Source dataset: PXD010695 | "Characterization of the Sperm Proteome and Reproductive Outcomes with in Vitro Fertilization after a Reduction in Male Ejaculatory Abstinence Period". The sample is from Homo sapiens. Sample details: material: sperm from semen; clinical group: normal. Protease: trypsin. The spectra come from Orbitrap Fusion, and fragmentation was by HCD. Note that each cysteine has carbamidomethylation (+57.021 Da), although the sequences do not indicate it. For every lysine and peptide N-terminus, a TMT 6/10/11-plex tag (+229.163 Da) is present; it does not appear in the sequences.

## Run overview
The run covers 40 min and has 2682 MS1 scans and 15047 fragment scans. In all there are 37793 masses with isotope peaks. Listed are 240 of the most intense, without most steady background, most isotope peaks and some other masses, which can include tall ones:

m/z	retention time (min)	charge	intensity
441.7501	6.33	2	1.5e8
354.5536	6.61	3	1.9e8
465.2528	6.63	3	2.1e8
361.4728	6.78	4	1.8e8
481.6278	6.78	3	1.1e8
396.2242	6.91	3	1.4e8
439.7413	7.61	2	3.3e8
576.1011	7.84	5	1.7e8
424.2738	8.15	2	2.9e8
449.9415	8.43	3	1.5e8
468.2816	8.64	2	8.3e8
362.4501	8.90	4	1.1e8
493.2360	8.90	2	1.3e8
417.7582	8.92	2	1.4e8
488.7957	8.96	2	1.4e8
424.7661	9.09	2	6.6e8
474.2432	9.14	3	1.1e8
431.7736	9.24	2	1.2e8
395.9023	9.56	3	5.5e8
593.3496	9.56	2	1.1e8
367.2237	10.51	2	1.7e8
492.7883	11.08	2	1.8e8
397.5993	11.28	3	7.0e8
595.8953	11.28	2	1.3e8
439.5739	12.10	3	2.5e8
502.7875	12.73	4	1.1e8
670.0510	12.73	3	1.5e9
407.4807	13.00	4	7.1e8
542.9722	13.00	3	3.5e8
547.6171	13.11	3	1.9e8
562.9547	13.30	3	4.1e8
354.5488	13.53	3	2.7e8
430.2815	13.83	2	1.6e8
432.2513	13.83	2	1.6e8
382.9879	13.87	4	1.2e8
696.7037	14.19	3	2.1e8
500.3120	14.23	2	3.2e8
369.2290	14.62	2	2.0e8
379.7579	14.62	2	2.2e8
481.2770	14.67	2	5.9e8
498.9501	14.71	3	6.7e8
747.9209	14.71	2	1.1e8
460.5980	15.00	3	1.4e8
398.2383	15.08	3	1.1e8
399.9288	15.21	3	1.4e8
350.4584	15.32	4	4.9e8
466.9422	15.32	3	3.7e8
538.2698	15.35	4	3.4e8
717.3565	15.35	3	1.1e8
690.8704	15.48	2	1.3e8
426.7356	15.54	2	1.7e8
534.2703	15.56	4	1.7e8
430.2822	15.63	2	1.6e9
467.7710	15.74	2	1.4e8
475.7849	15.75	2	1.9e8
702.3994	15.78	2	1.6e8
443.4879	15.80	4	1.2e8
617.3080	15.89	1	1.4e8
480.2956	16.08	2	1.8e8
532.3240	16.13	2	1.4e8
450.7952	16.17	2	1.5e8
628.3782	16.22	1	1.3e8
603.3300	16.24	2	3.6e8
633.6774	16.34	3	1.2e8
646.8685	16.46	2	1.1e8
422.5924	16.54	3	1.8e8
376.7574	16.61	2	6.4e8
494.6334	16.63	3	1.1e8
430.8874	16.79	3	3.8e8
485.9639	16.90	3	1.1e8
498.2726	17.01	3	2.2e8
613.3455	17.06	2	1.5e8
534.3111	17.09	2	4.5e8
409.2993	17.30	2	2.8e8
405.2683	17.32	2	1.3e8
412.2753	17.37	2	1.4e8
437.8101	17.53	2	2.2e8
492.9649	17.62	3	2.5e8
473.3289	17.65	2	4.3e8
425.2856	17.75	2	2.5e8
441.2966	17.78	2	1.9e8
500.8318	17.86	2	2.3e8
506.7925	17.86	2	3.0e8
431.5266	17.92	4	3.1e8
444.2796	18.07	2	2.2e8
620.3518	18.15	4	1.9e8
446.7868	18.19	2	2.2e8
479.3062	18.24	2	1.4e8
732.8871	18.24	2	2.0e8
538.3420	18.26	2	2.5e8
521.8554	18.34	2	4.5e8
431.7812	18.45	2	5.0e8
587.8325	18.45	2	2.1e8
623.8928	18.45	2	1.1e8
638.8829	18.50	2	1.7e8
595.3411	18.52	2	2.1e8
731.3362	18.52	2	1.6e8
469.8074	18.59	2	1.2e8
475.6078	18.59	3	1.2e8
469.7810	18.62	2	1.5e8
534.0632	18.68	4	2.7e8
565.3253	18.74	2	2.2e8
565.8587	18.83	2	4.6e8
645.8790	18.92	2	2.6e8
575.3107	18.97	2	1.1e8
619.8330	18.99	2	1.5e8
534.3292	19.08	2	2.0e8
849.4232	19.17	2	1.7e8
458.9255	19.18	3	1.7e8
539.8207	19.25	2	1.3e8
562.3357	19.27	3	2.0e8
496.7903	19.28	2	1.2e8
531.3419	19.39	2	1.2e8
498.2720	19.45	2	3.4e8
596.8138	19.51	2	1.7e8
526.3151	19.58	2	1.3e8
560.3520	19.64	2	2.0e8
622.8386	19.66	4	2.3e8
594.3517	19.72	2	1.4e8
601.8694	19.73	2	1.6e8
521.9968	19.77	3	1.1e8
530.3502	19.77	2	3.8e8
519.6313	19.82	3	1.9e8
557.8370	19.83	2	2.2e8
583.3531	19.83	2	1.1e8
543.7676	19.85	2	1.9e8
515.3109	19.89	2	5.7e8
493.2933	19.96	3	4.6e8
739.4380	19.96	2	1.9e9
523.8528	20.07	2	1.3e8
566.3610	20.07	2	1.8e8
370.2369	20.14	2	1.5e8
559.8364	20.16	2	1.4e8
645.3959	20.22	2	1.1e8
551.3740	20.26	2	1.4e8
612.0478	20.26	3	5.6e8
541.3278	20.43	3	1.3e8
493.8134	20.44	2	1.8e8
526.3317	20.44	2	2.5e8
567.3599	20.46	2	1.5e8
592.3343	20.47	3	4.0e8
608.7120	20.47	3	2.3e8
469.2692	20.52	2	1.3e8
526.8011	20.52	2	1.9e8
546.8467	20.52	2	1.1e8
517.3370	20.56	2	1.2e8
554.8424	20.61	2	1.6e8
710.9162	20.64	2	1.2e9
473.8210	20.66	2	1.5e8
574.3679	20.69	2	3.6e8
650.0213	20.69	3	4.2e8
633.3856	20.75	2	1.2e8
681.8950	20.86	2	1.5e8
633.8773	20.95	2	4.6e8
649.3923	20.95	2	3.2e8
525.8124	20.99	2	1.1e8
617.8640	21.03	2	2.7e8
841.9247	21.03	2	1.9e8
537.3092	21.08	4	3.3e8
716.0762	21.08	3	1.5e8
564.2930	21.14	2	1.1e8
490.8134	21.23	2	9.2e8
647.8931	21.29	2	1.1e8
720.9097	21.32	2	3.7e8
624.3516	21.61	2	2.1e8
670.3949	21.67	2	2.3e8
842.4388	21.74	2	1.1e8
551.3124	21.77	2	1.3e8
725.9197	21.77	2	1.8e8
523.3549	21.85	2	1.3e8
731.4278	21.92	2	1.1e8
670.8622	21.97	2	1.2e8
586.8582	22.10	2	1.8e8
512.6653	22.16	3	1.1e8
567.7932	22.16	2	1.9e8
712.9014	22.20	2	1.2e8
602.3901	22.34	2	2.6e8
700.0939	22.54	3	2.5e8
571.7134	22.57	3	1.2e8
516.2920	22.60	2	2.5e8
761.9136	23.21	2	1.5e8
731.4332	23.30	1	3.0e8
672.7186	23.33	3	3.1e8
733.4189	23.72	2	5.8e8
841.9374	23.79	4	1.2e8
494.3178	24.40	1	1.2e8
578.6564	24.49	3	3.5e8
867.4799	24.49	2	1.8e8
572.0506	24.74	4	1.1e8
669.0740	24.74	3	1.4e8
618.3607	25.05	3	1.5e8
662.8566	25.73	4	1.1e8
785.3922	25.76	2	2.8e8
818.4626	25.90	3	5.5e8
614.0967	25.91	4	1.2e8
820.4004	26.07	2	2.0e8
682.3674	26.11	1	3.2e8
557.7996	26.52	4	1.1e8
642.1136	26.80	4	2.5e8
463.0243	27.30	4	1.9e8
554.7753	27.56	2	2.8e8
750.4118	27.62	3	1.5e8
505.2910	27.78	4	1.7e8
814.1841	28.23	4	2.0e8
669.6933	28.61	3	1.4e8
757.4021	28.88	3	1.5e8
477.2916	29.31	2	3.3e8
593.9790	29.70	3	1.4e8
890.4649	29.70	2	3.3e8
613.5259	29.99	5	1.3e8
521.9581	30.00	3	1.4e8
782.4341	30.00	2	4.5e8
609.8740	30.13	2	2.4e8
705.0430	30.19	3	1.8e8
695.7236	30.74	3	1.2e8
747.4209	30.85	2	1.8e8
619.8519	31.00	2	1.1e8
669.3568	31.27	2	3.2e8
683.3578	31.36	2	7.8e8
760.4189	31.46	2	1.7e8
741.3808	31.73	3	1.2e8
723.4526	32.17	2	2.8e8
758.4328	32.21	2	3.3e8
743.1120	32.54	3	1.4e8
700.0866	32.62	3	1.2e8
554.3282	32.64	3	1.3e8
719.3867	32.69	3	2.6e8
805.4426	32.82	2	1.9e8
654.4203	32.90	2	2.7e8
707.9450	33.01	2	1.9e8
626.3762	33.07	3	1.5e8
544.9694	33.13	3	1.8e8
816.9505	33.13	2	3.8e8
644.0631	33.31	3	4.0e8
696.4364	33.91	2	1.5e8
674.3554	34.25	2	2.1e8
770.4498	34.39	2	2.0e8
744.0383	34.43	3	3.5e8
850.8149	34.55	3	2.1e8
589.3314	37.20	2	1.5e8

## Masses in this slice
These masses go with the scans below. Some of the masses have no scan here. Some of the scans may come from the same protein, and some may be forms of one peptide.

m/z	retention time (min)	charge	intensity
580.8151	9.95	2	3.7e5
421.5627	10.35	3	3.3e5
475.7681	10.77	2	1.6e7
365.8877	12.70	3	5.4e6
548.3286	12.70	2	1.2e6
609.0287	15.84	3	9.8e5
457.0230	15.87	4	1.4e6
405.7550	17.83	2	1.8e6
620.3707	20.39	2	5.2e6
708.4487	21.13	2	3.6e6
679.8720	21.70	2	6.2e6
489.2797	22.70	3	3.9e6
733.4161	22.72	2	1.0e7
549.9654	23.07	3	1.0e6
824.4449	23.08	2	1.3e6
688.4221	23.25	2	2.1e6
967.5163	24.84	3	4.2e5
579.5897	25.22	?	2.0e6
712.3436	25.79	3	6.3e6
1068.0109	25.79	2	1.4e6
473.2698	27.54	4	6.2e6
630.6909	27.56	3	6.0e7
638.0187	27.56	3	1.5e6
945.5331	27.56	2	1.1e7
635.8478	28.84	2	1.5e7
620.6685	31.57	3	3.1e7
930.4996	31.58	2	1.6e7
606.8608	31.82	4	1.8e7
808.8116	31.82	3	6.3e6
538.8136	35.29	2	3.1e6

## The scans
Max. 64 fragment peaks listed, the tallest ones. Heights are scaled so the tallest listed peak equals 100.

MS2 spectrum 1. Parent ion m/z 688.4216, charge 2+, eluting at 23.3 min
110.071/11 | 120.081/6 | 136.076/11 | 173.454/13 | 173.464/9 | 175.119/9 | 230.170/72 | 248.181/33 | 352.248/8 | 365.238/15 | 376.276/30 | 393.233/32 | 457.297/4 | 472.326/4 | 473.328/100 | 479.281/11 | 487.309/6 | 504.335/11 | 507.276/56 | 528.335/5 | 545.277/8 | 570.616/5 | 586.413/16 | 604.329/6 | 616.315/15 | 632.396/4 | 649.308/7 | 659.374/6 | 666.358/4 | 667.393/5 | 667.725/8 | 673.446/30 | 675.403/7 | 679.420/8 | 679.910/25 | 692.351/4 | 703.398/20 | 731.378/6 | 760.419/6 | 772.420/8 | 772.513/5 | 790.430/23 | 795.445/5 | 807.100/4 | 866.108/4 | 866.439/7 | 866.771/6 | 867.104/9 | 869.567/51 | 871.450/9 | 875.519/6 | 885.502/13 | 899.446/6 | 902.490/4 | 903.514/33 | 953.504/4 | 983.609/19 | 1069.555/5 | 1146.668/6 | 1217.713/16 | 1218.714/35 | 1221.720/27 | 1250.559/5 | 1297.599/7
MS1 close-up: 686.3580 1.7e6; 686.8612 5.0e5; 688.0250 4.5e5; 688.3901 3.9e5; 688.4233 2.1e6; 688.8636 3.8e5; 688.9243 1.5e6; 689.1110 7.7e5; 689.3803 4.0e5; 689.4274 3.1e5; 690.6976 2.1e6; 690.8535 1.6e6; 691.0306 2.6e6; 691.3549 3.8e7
Possible sequences:
1. YNPVSLPK (99%)
Annotated peaks: [(136.076, "immonium Y"), (230.170, "whole tag"), (365.238, "a1+"), (376.276, "y1+"), (393.233, "b1+"), (473.328, "y2+"), (479.281, "a2+"), (507.276, "b2+"), (586.413, "y3+"), (604.329, "b3+"), (673.446, "y4+"), (675.403, "a4+"), (679.420, "p-H2O++"), (679.910, "p-NH3++"), (703.398, "b4+"), (772.420, "b5-H2O+"), (772.513, "y5+"), (790.430, "b5+"), (869.567, "y6+"), (875.519, "a6+"), (885.502, "b6-H2O+"), (903.514, "b6+"), (983.609, "y7+")]

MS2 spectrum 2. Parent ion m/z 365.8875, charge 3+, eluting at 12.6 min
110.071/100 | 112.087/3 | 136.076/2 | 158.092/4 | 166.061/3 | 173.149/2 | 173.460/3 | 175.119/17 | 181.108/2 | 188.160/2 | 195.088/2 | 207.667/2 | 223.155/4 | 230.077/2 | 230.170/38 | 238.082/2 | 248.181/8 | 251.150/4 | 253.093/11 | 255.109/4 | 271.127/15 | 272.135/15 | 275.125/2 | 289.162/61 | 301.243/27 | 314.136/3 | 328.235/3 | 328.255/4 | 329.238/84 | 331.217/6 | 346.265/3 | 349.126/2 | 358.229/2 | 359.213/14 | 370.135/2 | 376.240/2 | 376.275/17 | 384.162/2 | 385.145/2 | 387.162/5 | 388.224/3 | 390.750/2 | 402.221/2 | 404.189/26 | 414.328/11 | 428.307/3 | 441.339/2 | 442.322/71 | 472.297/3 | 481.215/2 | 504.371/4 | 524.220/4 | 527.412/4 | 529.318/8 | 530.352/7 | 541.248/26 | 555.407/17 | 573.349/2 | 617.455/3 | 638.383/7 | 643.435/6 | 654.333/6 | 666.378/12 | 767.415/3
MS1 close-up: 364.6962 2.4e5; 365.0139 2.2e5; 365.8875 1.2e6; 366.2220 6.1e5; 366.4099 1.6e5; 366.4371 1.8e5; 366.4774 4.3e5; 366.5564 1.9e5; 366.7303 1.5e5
Possible sequences:
1. VIIHDNR (99%)
Annotated peaks: [(110.071, "immonium H"), (112.087, "immonium R-NH3"), (158.092, "y1-NH3+"), (175.119, "y1+"), (223.155, "int IH-CO"), (230.077, "int DN"), (230.170, "whole tag"), (251.150, "int IH"), (253.093, "int HD"), (271.127, "y4++"), (272.135, "y2-NH3+"), (289.162, "y2+"), (301.243, "a1+"), (329.238, "b1+"), (387.162, "y3-NH3+"), (404.189, "y3+"), (414.328, "a2+"), (442.322, "b2+"), (524.220, "y4-NH3+"), (527.412, "a3+"), (541.248, "y4+"), (555.407, "b3+"), (654.333, "y5+"), (767.415, "y6+")]

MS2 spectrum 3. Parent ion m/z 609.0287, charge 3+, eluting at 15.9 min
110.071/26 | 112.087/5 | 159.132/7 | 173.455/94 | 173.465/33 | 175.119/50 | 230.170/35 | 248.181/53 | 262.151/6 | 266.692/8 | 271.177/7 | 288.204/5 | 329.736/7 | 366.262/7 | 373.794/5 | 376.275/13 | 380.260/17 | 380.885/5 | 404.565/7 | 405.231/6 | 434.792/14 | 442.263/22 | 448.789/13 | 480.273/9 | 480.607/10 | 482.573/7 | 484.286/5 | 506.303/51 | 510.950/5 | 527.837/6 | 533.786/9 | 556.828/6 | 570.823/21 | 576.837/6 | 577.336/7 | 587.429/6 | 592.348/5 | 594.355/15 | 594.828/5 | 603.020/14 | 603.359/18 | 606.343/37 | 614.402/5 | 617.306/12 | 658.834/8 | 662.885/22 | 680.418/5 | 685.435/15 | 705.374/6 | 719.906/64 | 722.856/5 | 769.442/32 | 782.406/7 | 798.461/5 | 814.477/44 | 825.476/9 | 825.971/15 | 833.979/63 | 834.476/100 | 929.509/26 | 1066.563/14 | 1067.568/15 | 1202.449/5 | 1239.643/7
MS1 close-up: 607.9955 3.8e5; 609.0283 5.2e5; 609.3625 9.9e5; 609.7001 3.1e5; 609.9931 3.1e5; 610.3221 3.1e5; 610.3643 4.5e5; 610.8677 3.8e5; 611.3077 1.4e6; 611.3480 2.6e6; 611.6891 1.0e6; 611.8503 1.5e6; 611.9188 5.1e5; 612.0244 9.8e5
Possible sequences:
1. KATHDEAINVLR (99%)
Annotated peaks: [(110.071, "immonium H"), (112.087, "immonium R-NH3"), (175.119, "y1+"), (230.170, "whole tag"), (271.177, "y2-NH3+"), (288.204, "y2+"), (329.736, "b2++"), (380.260, "b3++"), (448.789, "b4++"), (484.286, "y4-NH3+"), (506.303, "b5++"), (533.786, "y9++"), (570.823, "b6++"), (587.429, "b1+"), (603.020, "p-H2O+++"), (603.359, "p-H2O+++ isotope"), (606.343, "b7++"), (614.402, "y5+"), (662.885, "b8++"), (685.435, "y6+"), (719.906, "b9++"), (769.442, "b10++"), (814.477, "y7+"), (929.509, "y8+"), (1066.563, "y9+"), (1067.568, "y9+ isotope")]

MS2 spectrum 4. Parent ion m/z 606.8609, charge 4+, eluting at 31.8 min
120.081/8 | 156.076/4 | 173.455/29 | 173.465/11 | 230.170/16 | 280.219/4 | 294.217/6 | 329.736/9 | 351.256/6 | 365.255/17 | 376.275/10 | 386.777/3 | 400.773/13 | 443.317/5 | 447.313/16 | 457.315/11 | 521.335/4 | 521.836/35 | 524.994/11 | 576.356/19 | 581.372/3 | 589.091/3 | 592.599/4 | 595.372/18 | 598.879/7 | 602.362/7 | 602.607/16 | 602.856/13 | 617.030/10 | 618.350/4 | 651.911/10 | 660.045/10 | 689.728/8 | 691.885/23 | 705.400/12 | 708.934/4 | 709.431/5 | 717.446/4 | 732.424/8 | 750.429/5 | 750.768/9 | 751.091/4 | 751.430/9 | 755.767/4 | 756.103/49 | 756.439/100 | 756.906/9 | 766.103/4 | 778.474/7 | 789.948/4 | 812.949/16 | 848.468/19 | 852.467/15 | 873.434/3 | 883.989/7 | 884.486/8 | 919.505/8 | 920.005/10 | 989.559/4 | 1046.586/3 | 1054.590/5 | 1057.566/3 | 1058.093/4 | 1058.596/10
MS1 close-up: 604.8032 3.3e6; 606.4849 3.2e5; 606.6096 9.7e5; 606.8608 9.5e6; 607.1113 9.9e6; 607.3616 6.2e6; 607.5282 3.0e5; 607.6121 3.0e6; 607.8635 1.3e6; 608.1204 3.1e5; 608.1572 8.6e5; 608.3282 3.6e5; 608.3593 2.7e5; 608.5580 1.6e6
Possible sequences:
1. KAAALEFLNRFEEAK (99%)
Annotated peaks: [(120.081, "immonium F"), (230.170, "whole tag"), (294.217, "b1++"), (329.736, "b2++"), (365.255, "b3++"), (376.275, "y1+"), (400.773, "b4++"), (447.313, "y2+"), (457.315, "b5++"), (521.836, "b6++"), (524.994, "b10+++"), (576.356, "y3+"), (595.372, "b7++"), (602.362, "p-H2O++++"), (602.607, "p-NH3++++"), (602.856, "p-NH3++++ isotope"), (617.030, "b12+++"), (618.350, "y8++"), (651.911, "b8++"), (660.045, "b13+++"), (691.885, "y9++"), (705.400, "y4+"), (708.934, "b9++"), (709.431, "b9++ isotope"), (778.474, "b10-NH3++"), (812.949, "y11++"), (848.468, "y12++"), (852.467, "y5+"), (883.989, "y13++"), (884.486, "y13++ isotope"), (919.505, "y14++"), (920.005, "y14++ isotope"), (989.559, "b13++")]

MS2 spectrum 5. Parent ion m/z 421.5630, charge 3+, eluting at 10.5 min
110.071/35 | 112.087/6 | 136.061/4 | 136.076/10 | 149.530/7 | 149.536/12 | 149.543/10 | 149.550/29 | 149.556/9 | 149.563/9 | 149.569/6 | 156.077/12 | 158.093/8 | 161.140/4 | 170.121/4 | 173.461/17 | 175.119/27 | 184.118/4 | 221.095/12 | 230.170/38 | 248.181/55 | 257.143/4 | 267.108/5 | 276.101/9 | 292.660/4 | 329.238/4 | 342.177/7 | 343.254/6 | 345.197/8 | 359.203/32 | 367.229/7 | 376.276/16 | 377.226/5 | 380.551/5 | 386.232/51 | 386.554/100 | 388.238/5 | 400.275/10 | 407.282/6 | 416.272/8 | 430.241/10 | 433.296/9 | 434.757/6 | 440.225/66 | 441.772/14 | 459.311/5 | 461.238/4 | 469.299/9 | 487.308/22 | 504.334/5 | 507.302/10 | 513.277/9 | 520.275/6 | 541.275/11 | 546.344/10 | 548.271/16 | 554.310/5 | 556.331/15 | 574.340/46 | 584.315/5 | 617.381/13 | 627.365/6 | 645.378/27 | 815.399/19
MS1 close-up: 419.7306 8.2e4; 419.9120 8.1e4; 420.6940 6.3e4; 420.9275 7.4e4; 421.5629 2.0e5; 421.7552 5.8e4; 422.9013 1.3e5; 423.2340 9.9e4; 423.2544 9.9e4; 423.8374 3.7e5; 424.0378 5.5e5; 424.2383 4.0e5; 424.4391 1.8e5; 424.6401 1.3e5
Possible sequences: unidentified

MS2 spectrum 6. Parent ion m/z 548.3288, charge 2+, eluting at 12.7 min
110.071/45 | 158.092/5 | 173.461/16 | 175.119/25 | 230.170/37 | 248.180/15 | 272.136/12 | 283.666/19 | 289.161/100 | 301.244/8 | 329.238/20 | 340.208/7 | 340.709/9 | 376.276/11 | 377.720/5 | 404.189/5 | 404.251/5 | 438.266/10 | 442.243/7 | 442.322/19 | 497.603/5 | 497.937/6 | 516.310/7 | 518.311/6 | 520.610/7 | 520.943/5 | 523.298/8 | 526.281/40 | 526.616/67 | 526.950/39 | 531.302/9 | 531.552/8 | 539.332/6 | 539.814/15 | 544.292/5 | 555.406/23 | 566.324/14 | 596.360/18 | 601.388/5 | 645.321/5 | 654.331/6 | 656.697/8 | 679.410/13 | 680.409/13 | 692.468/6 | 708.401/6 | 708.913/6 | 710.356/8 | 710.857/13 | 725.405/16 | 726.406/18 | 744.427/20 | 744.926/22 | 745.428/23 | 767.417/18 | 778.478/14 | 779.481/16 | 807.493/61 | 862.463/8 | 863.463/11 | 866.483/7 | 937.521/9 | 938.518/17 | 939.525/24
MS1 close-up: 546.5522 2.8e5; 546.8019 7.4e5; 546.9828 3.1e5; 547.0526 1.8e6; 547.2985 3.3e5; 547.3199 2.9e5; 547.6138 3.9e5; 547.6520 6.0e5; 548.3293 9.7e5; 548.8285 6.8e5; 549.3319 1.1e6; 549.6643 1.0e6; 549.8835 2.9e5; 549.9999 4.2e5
Same neutral mass as scan 2, in a different charge state and at about the same time. The peaks in common include that scan's b1+, b2+, b3+, y1+, y2+, y3+, y5+ and y6+.
Possible sequences:
1. VIIHDNR (98%)
Annotated peaks: [(110.071, "immonium H"), (158.092, "y1-NH3+"), (175.119, "y1+"), (230.170, "whole tag"), (272.136, "y2-NH3+"), (289.161, "y2+"), (301.244, "a1+"), (329.238, "b1+"), (404.189, "y3+"), (404.251, "b5++"), (442.322, "b2+"), (539.814, "p-NH3++"), (555.406, "b3+"), (654.331, "y5+"), (692.468, "b4+"), (767.417, "y6+"), (807.493, "b5+")]
Another precursor seems to contribute: AHQLVHEGYK, charge 3, m/z 547.32; its peaks: y1+ 376.276, b2+ 438.266, b3+ 566.324, y3+ 596.360, b4+ 679.410, y4+ 725.405, b5+ 778.478, y5+ 862.463

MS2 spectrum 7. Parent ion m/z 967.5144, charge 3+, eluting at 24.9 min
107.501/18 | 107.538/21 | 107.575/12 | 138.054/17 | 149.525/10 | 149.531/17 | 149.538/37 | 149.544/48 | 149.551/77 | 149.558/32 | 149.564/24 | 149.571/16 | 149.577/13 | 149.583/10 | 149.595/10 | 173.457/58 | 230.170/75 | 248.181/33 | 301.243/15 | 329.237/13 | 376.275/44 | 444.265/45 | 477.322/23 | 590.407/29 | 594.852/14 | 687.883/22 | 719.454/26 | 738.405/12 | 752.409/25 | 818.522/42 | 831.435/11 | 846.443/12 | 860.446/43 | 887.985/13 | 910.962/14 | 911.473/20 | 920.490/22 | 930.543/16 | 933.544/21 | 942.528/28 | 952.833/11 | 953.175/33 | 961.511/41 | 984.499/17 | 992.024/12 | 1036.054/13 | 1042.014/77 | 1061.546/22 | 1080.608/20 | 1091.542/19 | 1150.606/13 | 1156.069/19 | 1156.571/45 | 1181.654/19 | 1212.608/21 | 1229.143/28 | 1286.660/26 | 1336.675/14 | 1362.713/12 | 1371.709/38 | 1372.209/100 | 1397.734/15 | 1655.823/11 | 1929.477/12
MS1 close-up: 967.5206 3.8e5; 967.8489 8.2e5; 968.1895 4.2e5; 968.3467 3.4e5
Possible sequences:
1. VDASTQKGEESETFDVELTK (99%)
Annotated peaks: [(230.170, "whole tag"), (301.243, "a1+"), (329.237, "b1+"), (376.275, "y1+"), (444.265, "b2+"), (477.322, "y2+"), (590.407, "y3+"), (594.852, "b7++"), (687.883, "b9++"), (719.454, "y4+"), (752.409, "b10++"), (818.522, "y5+"), (831.435, "b6+"), (860.446, "b12++"), (910.962, "b13++"), (933.544, "y6+"), (961.511, "p-H2O+++"), (984.499, "b14++"), (1042.014, "b15++"), (1080.608, "y7+"), (1091.542, "b16++"), (1156.069, "b17++"), (1156.571, "b17++ isotope"), (1181.654, "y8+"), (1212.608, "b18++"), (1229.143, "y18++"), (1286.660, "y19++"), (1397.734, "y10+"), (1655.823, "y12+")]

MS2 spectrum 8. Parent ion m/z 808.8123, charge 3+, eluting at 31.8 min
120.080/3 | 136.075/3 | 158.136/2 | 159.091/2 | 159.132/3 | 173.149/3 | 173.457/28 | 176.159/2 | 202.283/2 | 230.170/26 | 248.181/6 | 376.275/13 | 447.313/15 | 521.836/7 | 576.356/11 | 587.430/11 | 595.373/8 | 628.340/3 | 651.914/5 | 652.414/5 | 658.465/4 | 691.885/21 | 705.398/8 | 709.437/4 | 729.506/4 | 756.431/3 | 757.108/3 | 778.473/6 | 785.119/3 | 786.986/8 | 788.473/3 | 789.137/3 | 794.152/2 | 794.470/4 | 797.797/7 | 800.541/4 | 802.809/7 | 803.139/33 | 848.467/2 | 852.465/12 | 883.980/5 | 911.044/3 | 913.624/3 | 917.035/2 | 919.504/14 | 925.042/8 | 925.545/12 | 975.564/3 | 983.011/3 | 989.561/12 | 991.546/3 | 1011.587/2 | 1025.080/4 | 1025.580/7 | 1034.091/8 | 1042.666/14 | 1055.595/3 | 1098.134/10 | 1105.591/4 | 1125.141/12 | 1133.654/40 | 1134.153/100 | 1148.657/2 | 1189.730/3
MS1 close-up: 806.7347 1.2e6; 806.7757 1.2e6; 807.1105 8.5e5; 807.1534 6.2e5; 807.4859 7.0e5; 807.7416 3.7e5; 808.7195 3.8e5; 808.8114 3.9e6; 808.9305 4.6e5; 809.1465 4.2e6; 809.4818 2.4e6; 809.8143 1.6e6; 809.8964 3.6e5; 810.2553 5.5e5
Same neutral mass as scan 4, in a different charge state and at about the same time. Recurring here: that scan's y2+, y3+, y4+, y5+, y9++, y12++, y13++ and y14++.
Possible sequences:
1. KAAALEFLNRFEEAK (99%)
Annotated peaks: [(120.080, "immonium F"), (230.170, "whole tag"), (376.275, "y1+"), (447.313, "y2+"), (521.836, "b6++"), (576.356, "y3+"), (587.430, "b1+"), (595.373, "b7++"), (651.914, "b8++"), (652.414, "b8++ isotope"), (658.465, "b2+"), (691.885, "y9++"), (705.398, "y4+"), (729.506, "b3+"), (778.473, "b10-NH3++"), (786.986, "b10++"), (800.541, "b4+"), (802.809, "p-H2O+++"), (803.139, "p-NH3+++"), (848.467, "y12++"), (852.465, "y5+"), (883.980, "y13++"), (913.624, "b5+"), (919.504, "y14++"), (925.042, "b12++"), (925.545, "b12++ isotope"), (989.561, "b13++"), (991.546, "y6-NH3+"), (1025.080, "b14++"), (1025.580, "b14++ isotope"), (1042.666, "b6+"), (1105.591, "y7-NH3+"), (1189.730, "b7+")]

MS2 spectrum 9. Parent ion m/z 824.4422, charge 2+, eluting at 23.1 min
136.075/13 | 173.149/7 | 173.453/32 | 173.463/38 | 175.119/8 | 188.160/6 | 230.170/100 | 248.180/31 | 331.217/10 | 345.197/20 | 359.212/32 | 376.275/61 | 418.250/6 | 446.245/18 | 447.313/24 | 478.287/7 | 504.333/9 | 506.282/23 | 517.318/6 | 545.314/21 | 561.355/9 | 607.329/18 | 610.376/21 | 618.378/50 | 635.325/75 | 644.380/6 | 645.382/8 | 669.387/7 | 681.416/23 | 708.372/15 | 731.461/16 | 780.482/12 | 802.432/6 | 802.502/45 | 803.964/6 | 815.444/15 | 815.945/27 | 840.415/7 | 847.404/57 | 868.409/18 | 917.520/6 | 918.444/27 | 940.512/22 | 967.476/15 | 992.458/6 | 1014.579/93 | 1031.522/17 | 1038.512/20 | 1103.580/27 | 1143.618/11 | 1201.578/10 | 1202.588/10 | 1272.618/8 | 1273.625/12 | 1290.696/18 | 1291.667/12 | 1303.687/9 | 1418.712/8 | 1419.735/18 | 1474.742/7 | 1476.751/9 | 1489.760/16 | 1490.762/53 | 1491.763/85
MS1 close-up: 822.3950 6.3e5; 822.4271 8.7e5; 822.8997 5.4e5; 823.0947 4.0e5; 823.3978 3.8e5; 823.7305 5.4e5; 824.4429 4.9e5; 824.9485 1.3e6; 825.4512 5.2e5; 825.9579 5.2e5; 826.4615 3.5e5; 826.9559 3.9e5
Possible sequences:
1. DTVYCVAYAK (99%)
Annotated peaks: [(136.075, "immonium Y"), (230.170, "whole tag"), (345.197, "b1+"), (376.275, "y1+"), (418.250, "a2+"), (446.245, "b2+"), (447.313, "y2+"), (517.318, "a3+"), (545.314, "b3+"), (610.376, "y3+"), (681.416, "y4+"), (708.372, "b4+"), (780.482, "y5+"), (815.444, "p-H2O++"), (815.945, "p-H2O++ isotope"), (840.415, "a5+"), (868.409, "b5+"), (940.512, "y6+"), (967.476, "b6+"), (1038.512, "b7+"), (1103.580, "y7+"), (1201.578, "b8+"), (1202.588, "b8+ isotope"), (1272.618, "b9+"), (1273.625, "b9+ isotope"), (1303.687, "y9+")]

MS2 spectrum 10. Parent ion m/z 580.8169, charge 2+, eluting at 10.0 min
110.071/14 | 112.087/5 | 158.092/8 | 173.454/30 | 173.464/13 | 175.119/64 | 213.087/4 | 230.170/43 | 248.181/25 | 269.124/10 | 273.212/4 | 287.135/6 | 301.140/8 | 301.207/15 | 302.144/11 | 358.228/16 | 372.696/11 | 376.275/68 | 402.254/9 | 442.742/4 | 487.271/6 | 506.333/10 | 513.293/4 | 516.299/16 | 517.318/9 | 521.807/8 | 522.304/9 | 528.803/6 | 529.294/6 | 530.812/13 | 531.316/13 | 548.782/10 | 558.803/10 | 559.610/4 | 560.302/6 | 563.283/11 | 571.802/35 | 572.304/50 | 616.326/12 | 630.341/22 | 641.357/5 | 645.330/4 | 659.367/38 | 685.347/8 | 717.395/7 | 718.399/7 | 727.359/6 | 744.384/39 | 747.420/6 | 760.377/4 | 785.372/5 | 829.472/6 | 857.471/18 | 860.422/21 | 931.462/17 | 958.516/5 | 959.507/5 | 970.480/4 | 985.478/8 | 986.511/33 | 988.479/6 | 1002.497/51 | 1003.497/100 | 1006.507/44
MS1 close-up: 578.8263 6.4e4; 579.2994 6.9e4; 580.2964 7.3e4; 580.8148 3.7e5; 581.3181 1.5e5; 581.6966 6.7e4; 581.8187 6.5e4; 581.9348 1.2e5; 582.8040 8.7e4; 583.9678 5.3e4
Possible sequences:
1. ATNNNLER (99%)
Annotated peaks: [(112.087, "immonium R-NH3"), (158.092, "y1-NH3+"), (175.119, "y1+"), (230.170, "whole tag"), (273.212, "a1+"), (287.135, "y2-NH3+"), (301.207, "b1+"), (402.254, "b2+"), (516.299, "b3+"), (572.304, "p-NH3++"), (630.341, "b4+"), (645.330, "y5+"), (727.359, "b5-NH3+"), (744.384, "b5+"), (829.472, "a6+"), (857.471, "b6+"), (860.422, "y7+"), (958.516, "a7+"), (986.511, "b7+")]

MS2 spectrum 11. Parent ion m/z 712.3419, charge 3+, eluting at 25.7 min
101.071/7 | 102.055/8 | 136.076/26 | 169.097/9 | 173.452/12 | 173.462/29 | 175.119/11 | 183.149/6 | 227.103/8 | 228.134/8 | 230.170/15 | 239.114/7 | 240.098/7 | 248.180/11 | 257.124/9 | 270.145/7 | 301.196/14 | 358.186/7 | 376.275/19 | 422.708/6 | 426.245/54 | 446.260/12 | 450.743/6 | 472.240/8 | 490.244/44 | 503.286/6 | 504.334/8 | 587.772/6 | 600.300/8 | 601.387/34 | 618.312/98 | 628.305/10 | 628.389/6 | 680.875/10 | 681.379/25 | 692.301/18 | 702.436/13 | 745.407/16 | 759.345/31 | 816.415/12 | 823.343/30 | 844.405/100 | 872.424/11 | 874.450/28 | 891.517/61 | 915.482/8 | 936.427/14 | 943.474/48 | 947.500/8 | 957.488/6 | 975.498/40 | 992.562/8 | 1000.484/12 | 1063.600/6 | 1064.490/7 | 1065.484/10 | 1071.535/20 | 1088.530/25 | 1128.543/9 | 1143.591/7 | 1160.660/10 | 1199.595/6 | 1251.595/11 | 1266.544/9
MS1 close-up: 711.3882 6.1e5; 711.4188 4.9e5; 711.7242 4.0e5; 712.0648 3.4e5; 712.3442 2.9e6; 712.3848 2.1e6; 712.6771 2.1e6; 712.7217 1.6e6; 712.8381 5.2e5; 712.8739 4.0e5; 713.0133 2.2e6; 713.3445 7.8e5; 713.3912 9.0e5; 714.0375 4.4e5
Possible sequences:
1. AMADPEVQQIMSDPAM[+15.9949]R (99%)
Annotated peaks: [(101.071, "immonium Q"), (102.055, "immonium E"), (175.119, "y1+"), (230.170, "whole tag"), (426.245, "y4-CH4SO+"), (490.244, "y4+"), (503.286, "b3+"), (587.772, "y10-H2O++"), (600.300, "b4-H2O+"), (618.312, "b4+"), (628.305, "y6-CH4SO+"), (692.301, "y6+"), (759.345, "y7-CH4SO+"), (816.415, "a6+"), (823.343, "y7+"), (844.405, "b6+"), (872.424, "y8-CH4SO+"), (915.482, "a7+"), (936.427, "y8+"), (943.474, "b7+"), (1000.484, "y9-CH4SO+"), (1064.490, "y9+"), (1071.535, "b8+"), (1128.543, "y10-CH4SO+"), (1199.595, "b9+")]

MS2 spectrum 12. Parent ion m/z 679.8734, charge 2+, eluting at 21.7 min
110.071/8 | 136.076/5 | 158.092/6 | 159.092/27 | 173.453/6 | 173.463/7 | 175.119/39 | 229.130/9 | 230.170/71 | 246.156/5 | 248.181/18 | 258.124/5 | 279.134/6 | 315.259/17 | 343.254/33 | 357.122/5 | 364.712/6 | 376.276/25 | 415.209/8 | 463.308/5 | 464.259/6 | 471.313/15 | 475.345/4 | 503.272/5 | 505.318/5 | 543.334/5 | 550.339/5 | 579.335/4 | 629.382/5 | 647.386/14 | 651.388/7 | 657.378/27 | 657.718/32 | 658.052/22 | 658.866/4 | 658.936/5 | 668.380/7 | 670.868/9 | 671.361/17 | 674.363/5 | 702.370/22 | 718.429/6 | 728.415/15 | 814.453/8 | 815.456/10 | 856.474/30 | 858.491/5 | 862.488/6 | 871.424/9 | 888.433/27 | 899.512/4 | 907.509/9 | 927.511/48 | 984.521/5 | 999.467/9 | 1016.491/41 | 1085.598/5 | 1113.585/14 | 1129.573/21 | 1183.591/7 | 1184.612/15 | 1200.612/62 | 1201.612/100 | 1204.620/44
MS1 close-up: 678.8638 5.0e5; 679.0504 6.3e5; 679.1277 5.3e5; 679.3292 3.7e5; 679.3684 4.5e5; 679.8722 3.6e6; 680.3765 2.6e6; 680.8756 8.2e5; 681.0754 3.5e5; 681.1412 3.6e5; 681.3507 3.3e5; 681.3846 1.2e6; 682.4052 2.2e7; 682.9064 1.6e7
Possible sequences:
1. LQGEAQAWAR (99%)
Annotated peaks: [(158.092, "y1-NH3+"), (159.092, "immonium W"), (175.119, "y1+"), (229.130, "y2-NH3+"), (230.170, "whole tag"), (246.156, "y2+"), (258.124, "int AW"), (315.259, "a1+"), (343.254, "b1+"), (415.209, "y3-NH3+"), (471.313, "b2+"), (503.272, "y4+"), (629.382, "a4+"), (657.378, "b4+"), (670.868, "p-H2O++"), (671.361, "p-NH3++"), (702.370, "y6+"), (728.415, "b5+"), (856.474, "b6+"), (888.433, "y8+"), (899.512, "a7+"), (927.511, "b7+"), (999.467, "y9-NH3+"), (1016.491, "y9+"), (1085.598, "a8+"), (1113.585, "b8+")]

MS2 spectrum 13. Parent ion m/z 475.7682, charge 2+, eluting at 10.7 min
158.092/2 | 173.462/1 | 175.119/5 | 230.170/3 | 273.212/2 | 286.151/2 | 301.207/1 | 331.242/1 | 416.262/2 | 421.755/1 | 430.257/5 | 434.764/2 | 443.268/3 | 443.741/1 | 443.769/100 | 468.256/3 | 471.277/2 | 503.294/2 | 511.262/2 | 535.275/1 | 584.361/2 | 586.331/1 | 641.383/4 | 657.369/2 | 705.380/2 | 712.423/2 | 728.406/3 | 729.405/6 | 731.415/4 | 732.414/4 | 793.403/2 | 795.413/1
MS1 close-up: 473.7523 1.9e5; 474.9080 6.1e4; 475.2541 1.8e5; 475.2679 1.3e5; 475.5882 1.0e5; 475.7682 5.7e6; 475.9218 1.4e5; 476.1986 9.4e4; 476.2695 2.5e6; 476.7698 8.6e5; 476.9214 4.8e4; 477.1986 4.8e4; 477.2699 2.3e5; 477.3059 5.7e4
Possible sequences:
1. AM[+15.9949]SIGAR (90%)
Annotated peaks: [(158.092, "y1-NH3+"), (175.119, "y1+"), (230.170, "whole tag"), (273.212, "a1+"), (286.151, "y3-NH3+"), (301.207, "b1+"), (416.262, "y4+"), (443.769, "p-CH4SO++"), (471.277, "b3-CH4SO+"), (503.294, "y5+"), (535.275, "b3+"), (584.361, "b4-CH4SO+"), (586.331, "y6-CH4SO+"), (641.383, "b5-CH4SO+"), (705.380, "b5+"), (712.423, "b6-CH4SO+")]

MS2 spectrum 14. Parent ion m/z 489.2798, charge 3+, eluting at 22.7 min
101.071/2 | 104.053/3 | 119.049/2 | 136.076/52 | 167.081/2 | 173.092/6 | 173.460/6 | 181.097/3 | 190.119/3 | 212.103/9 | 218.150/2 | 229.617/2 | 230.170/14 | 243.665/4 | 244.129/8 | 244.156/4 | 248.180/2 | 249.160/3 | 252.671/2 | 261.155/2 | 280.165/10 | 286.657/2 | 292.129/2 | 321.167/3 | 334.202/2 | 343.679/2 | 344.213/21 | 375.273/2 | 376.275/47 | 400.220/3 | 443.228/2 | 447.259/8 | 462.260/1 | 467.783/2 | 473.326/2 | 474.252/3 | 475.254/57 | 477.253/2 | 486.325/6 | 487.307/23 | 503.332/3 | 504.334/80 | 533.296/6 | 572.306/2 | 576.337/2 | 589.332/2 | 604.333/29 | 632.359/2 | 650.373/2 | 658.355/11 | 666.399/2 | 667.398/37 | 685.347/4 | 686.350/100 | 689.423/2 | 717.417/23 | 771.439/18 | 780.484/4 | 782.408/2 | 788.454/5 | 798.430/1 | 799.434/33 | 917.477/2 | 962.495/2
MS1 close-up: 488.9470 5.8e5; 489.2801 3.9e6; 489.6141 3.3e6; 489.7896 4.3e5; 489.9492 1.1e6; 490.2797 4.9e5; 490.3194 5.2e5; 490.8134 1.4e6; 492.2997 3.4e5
Possible sequences:
1. NMPNLYQK (99%)
Annotated peaks: [(101.071, "immonium Q"), (104.053, "immonium M"), (136.076, "immonium Y"), (212.103, "int PN"), (230.170, "whole tag"), (244.156, "y2-NH3++"), (252.671, "y2++"), (292.129, "int YQ"), (334.202, "y3++"), (344.213, "b1+"), (376.275, "y1+"), (447.259, "a2+"), (475.254, "b2+"), (486.325, "y2-H2O+"), (487.307, "y2-NH3+"), (504.334, "y2+"), (572.306, "b3+"), (650.373, "y3-NH3+"), (658.355, "a4+"), (667.398, "y3+"), (686.350, "b4+"), (771.439, "a5+"), (780.484, "y4+"), (782.408, "b5-NH3+"), (799.434, "b5+"), (962.495, "b6+")]

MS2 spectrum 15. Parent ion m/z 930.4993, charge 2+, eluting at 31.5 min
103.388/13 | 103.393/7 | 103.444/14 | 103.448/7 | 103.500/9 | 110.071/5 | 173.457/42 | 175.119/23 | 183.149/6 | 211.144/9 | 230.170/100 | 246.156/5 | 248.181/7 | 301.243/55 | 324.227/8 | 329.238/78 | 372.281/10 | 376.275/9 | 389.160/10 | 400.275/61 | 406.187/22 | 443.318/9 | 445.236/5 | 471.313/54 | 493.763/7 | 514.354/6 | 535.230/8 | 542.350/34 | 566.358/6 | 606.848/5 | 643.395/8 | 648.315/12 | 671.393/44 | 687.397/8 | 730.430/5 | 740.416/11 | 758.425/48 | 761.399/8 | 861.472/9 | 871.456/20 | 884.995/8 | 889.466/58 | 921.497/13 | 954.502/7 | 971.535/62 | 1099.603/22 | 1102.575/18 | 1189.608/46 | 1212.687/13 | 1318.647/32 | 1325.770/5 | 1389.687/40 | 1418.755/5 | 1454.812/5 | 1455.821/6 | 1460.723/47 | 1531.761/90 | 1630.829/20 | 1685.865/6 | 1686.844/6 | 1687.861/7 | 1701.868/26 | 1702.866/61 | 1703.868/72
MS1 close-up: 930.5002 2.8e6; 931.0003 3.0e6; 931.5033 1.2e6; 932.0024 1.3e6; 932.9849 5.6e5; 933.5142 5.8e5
Possible sequences:
1. VAAAESMPLLLECAR (99%)
Annotated peaks: [(175.119, "y1+"), (183.149, "int PL-CO"), (211.144, "int PL"), (230.170, "whole tag"), (246.156, "y2+"), (301.243, "a1+"), (324.227, "int PLL"), (329.238, "b1+"), (372.281, "a2+"), (389.160, "y3-NH3+"), (400.275, "b2+"), (406.187, "y3+"), (443.318, "a3+"), (471.313, "b3+"), (514.354, "a4+"), (535.230, "y4+"), (542.350, "b4+"), (566.358, "int PLLLE"), (643.395, "a5+"), (648.315, "y5+"), (671.393, "b5+"), (730.430, "a6+"), (740.416, "b6-H2O+"), (758.425, "b6+"), (761.399, "y6+"), (861.472, "a7+"), (871.456, "b7-H2O+"), (889.466, "b7+"), (921.497, "p-H2O++"), (954.502, "y8-NH3+"), (971.535, "y8+"), (1099.603, "b9+"), (1102.575, "y9+"), (1189.608, "y10+"), (1212.687, "b10+"), (1318.647, "y11+"), (1325.770, "b11+"), (1389.687, "y12+"), (1454.812, "b12+"), (1455.821, "b12+ isotope"), (1460.723, "y13+"), (1531.761, "y14+")]

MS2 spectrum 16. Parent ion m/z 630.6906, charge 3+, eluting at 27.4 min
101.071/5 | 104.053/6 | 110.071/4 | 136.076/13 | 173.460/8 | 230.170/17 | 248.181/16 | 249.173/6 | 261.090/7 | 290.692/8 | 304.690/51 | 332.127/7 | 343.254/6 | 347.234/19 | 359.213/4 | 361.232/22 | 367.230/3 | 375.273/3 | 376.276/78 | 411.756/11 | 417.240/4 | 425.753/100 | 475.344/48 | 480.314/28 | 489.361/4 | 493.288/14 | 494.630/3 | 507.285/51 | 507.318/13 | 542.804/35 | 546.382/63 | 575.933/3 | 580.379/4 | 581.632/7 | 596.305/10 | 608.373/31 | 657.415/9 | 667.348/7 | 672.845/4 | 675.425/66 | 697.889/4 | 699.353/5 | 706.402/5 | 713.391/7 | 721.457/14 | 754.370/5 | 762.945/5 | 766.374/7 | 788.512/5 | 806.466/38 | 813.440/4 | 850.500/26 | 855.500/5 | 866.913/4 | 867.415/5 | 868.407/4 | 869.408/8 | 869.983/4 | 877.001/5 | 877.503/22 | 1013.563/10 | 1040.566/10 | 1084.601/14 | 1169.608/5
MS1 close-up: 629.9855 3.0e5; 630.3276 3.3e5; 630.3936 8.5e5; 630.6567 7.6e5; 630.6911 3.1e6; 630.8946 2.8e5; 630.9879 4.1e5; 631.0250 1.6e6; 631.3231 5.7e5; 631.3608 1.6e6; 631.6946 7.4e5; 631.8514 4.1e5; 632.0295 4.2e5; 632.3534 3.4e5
Possible sequences:
1. IHQIEYAMEAVK (99%)
Annotated peaks: [(101.071, "immonium Q"), (104.053, "immonium M"), (110.071, "immonium H"), (136.076, "immonium Y"), (230.170, "whole tag"), (261.090, "int ME"), (304.690, "b3++"), (332.127, "int AME"), (343.254, "b1+"), (361.232, "b4++"), (376.276, "y1+"), (417.240, "b5-NH3++"), (425.753, "b5++"), (475.344, "y2+"), (480.314, "b2+"), (507.285, "b6++"), (542.804, "b7++"), (546.382, "y3+"), (580.379, "a3+"), (608.373, "b3+"), (657.415, "y4-H2O+"), (672.845, "b9++"), (675.425, "y4+"), (699.353, "b10-H2O++"), (721.457, "b4+"), (806.466, "y5+"), (850.500, "b5+"), (877.503, "y6+"), (1013.563, "b6+"), (1040.566, "y7+"), (1084.601, "b7+"), (1169.608, "y8+")]

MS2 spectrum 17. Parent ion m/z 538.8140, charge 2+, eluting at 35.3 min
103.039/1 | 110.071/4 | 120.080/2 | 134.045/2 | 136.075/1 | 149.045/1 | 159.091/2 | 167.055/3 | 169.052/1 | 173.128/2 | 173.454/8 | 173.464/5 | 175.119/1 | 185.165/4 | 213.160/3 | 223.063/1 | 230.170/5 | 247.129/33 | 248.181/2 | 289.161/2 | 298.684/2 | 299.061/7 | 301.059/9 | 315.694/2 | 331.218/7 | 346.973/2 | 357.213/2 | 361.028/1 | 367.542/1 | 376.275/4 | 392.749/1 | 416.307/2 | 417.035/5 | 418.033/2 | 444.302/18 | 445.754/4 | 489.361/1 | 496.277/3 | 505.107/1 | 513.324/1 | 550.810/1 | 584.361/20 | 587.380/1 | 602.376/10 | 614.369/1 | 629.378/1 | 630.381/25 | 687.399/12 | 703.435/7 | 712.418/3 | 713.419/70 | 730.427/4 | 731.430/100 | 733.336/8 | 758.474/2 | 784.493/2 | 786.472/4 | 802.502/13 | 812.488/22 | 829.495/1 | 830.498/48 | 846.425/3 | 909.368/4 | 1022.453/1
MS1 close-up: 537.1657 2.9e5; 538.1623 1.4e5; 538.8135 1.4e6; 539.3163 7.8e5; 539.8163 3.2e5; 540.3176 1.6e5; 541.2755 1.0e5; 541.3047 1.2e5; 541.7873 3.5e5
Possible sequences:
1. TLWTVLD (99%)
Annotated peaks: [(134.045, "y1+"), (159.091, "immonium W"), (185.165, "int VL-CO"), (213.160, "int VL"), (230.170, "whole tag"), (247.129, "y2+"), (331.218, "b1+"), (416.307, "a2+"), (444.302, "b2+"), (630.381, "b3+"), (703.435, "a4+"), (713.419, "b4-H2O+"), (731.430, "b4+"), (802.502, "a5+"), (812.488, "b5-H2O+"), (830.498, "b5+")]

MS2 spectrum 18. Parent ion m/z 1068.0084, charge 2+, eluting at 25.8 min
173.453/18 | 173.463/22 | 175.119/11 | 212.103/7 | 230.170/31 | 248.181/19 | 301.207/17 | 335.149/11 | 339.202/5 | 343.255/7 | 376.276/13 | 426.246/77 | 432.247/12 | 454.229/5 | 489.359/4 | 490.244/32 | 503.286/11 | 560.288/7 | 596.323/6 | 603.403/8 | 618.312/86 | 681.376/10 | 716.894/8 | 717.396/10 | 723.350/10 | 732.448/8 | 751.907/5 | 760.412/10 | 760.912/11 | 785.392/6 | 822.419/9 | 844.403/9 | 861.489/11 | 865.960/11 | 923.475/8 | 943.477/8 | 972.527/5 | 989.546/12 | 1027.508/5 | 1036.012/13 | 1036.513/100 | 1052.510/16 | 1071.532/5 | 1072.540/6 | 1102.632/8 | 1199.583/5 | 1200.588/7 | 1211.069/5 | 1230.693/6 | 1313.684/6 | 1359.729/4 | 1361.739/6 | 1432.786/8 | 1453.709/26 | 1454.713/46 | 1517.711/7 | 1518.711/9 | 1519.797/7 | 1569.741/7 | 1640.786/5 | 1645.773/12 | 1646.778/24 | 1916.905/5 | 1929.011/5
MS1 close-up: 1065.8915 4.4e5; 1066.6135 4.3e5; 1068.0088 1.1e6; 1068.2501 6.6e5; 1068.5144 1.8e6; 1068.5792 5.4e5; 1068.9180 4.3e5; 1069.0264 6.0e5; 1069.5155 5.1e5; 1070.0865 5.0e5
The same neutral mass as scan 11, in a different charge state and at about the same time. Shared peaks include scan 11's b3+, b4+, b6+, b7+, b8+, b9+, y1+ and y4+.
Possible sequences:
1. AMADPEVQQIMSDPAM[+15.9949]R (99%)
Annotated peaks: [(175.119, "y1+"), (230.170, "whole tag"), (301.207, "b1+"), (426.246, "y4-CH4SO+"), (432.247, "b2+"), (454.229, "int PEVQ"), (490.244, "y4+"), (503.286, "b3+"), (618.312, "b4+"), (844.403, "b6+"), (943.477, "b7+"), (1036.012, "p-CH4SO++"), (1071.532, "b8+"), (1072.540, "b8+ isotope"), (1199.583, "b9+"), (1453.709, "y13-CH4SO+"), (1454.713, "y13-CH4SO+ isotope"), (1517.711, "y13+"), (1518.711, "y13+ isotope"), (1645.773, "b13+")]

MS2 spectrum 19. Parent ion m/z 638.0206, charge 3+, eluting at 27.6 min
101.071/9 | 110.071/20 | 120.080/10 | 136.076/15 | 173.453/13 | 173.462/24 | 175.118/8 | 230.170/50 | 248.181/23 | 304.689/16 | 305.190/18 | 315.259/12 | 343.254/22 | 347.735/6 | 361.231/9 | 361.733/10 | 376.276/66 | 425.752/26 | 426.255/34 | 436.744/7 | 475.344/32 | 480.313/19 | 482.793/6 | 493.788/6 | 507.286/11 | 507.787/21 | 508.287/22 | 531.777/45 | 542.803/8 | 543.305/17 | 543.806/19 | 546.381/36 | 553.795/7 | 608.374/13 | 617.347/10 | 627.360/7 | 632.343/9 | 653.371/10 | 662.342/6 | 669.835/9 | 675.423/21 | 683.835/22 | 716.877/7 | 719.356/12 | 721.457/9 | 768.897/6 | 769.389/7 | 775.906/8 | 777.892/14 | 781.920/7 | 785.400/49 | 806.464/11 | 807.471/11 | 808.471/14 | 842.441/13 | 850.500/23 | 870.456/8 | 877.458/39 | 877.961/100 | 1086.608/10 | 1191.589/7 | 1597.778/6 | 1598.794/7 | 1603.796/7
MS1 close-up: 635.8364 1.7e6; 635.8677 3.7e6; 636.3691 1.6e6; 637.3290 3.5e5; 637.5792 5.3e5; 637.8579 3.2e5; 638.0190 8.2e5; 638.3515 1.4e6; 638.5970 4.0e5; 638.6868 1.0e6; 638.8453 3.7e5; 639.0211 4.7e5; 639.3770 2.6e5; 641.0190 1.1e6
Possible sequences: not identified

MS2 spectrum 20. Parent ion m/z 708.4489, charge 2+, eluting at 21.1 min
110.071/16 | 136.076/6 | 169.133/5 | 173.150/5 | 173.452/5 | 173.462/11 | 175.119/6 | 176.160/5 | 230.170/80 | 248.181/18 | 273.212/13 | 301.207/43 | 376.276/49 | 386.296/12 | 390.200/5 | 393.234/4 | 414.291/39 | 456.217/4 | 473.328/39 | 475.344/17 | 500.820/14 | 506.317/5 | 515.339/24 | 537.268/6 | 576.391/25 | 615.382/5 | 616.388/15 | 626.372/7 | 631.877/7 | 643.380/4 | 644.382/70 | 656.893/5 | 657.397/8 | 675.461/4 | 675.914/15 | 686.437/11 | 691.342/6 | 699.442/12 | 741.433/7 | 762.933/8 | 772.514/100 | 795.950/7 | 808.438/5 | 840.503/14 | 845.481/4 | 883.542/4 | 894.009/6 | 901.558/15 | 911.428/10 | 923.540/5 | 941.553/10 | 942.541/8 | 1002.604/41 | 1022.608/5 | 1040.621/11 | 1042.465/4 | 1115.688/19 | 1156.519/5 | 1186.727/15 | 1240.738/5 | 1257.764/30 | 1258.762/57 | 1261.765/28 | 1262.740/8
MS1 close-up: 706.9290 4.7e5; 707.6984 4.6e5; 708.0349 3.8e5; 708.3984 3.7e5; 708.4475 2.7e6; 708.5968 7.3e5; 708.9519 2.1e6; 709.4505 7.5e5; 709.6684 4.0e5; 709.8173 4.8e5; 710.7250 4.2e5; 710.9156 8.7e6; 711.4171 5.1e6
Possible sequences:
1. AITEPVTVK (99%)
Annotated peaks: [(230.170, "whole tag"), (273.212, "a1+"), (301.207, "b1+"), (376.276, "y1+"), (386.296, "a2+"), (414.291, "b2+"), (475.344, "y2+"), (515.339, "b3+"), (576.391, "y3+"), (616.388, "a4+"), (626.372, "b4-H2O+"), (644.382, "b4+"), (675.461, "y4+"), (699.442, "p-H2O++"), (741.433, "b5+"), (772.514, "y5+"), (840.503, "b6+"), (883.542, "y6-H2O+"), (901.558, "y6+"), (923.540, "b7-H2O+"), (941.553, "b7+"), (1002.604, "y7+"), (1022.608, "b8-H2O+"), (1040.621, "b8+"), (1115.688, "y8+")]

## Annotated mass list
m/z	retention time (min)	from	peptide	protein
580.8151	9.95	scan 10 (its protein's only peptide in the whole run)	ATNNNLER	USP13 (rests on one peptide)
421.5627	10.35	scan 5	unknown	-
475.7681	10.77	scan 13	AM[+15.9949]SIGAR	PSMA1
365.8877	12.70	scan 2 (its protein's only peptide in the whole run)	VIIHDNR	C5orf52 (rests on one peptide)
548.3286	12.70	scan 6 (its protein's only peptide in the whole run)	VIIHDNR	C5orf52 (rests on one peptide)
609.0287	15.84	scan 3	KATHDEAINVLR	MPDZ
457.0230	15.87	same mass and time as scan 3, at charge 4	KATHDEAINVLR	MPDZ
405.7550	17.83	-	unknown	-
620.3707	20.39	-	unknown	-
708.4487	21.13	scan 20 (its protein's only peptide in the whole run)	AITEPVTVK	REL (rests on one peptide)
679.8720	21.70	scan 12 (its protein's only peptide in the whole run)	LQGEAQAWAR	SHROOM1 (rests on one peptide)
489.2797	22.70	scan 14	NMPNLYQK	STIP1
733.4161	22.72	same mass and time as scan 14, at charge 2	NMPNLYQK	STIP1
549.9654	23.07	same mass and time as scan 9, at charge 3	DTVYCVAYAK	IFT122
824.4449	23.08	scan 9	DTVYCVAYAK	IFT122
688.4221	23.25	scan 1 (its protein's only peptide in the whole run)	YNPVSLPK	CYLD (rests on one peptide)
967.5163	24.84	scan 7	VDASTQKGEESETFDVELTK	MPDZ
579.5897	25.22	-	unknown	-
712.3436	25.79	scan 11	AMADPEVQQIMSDPAM[+15.9949]R	STIP1
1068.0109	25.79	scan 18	AMADPEVQQIMSDPAM[+15.9949]R	STIP1
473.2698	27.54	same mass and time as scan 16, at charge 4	IHQIEYAMEAVK	PSMA1
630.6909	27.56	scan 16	IHQIEYAMEAVK	PSMA1
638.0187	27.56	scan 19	unknown	-
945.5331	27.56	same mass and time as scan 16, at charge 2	IHQIEYAMEAVK	PSMA1
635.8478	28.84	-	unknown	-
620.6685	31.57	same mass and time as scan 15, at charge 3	VAAAESMPLLLECAR	IPO5
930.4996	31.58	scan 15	VAAAESMPLLLECAR	IPO5
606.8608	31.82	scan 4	KAAALEFLNRFEEAK	STIP1
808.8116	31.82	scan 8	KAAALEFLNRFEEAK	STIP1
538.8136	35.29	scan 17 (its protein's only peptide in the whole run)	TLWTVLD	PGAM1 (or a close relative) (rests on one peptide)

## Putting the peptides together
- Scans 3 and 7: 2 peptides of Multiple PDZ domain protein (MPDZ, O75970). These scans cover residues 363-382 and 1687-1698 of its 2070 residues.
- Scans 4, 8, 11, 14 and 18: 3 peptides of Stress-induced-phosphoprotein 1 (STIP1, P31948). These scans cover residues 78-92, 129-136 and 489-505 of its 543 residues.
- Scans 13 and 16: 2 peptides of Proteasome subunit alpha type-1 (PSMA1, P25786). These scans cover residues 19-30 and 158-164 of its 263 residues.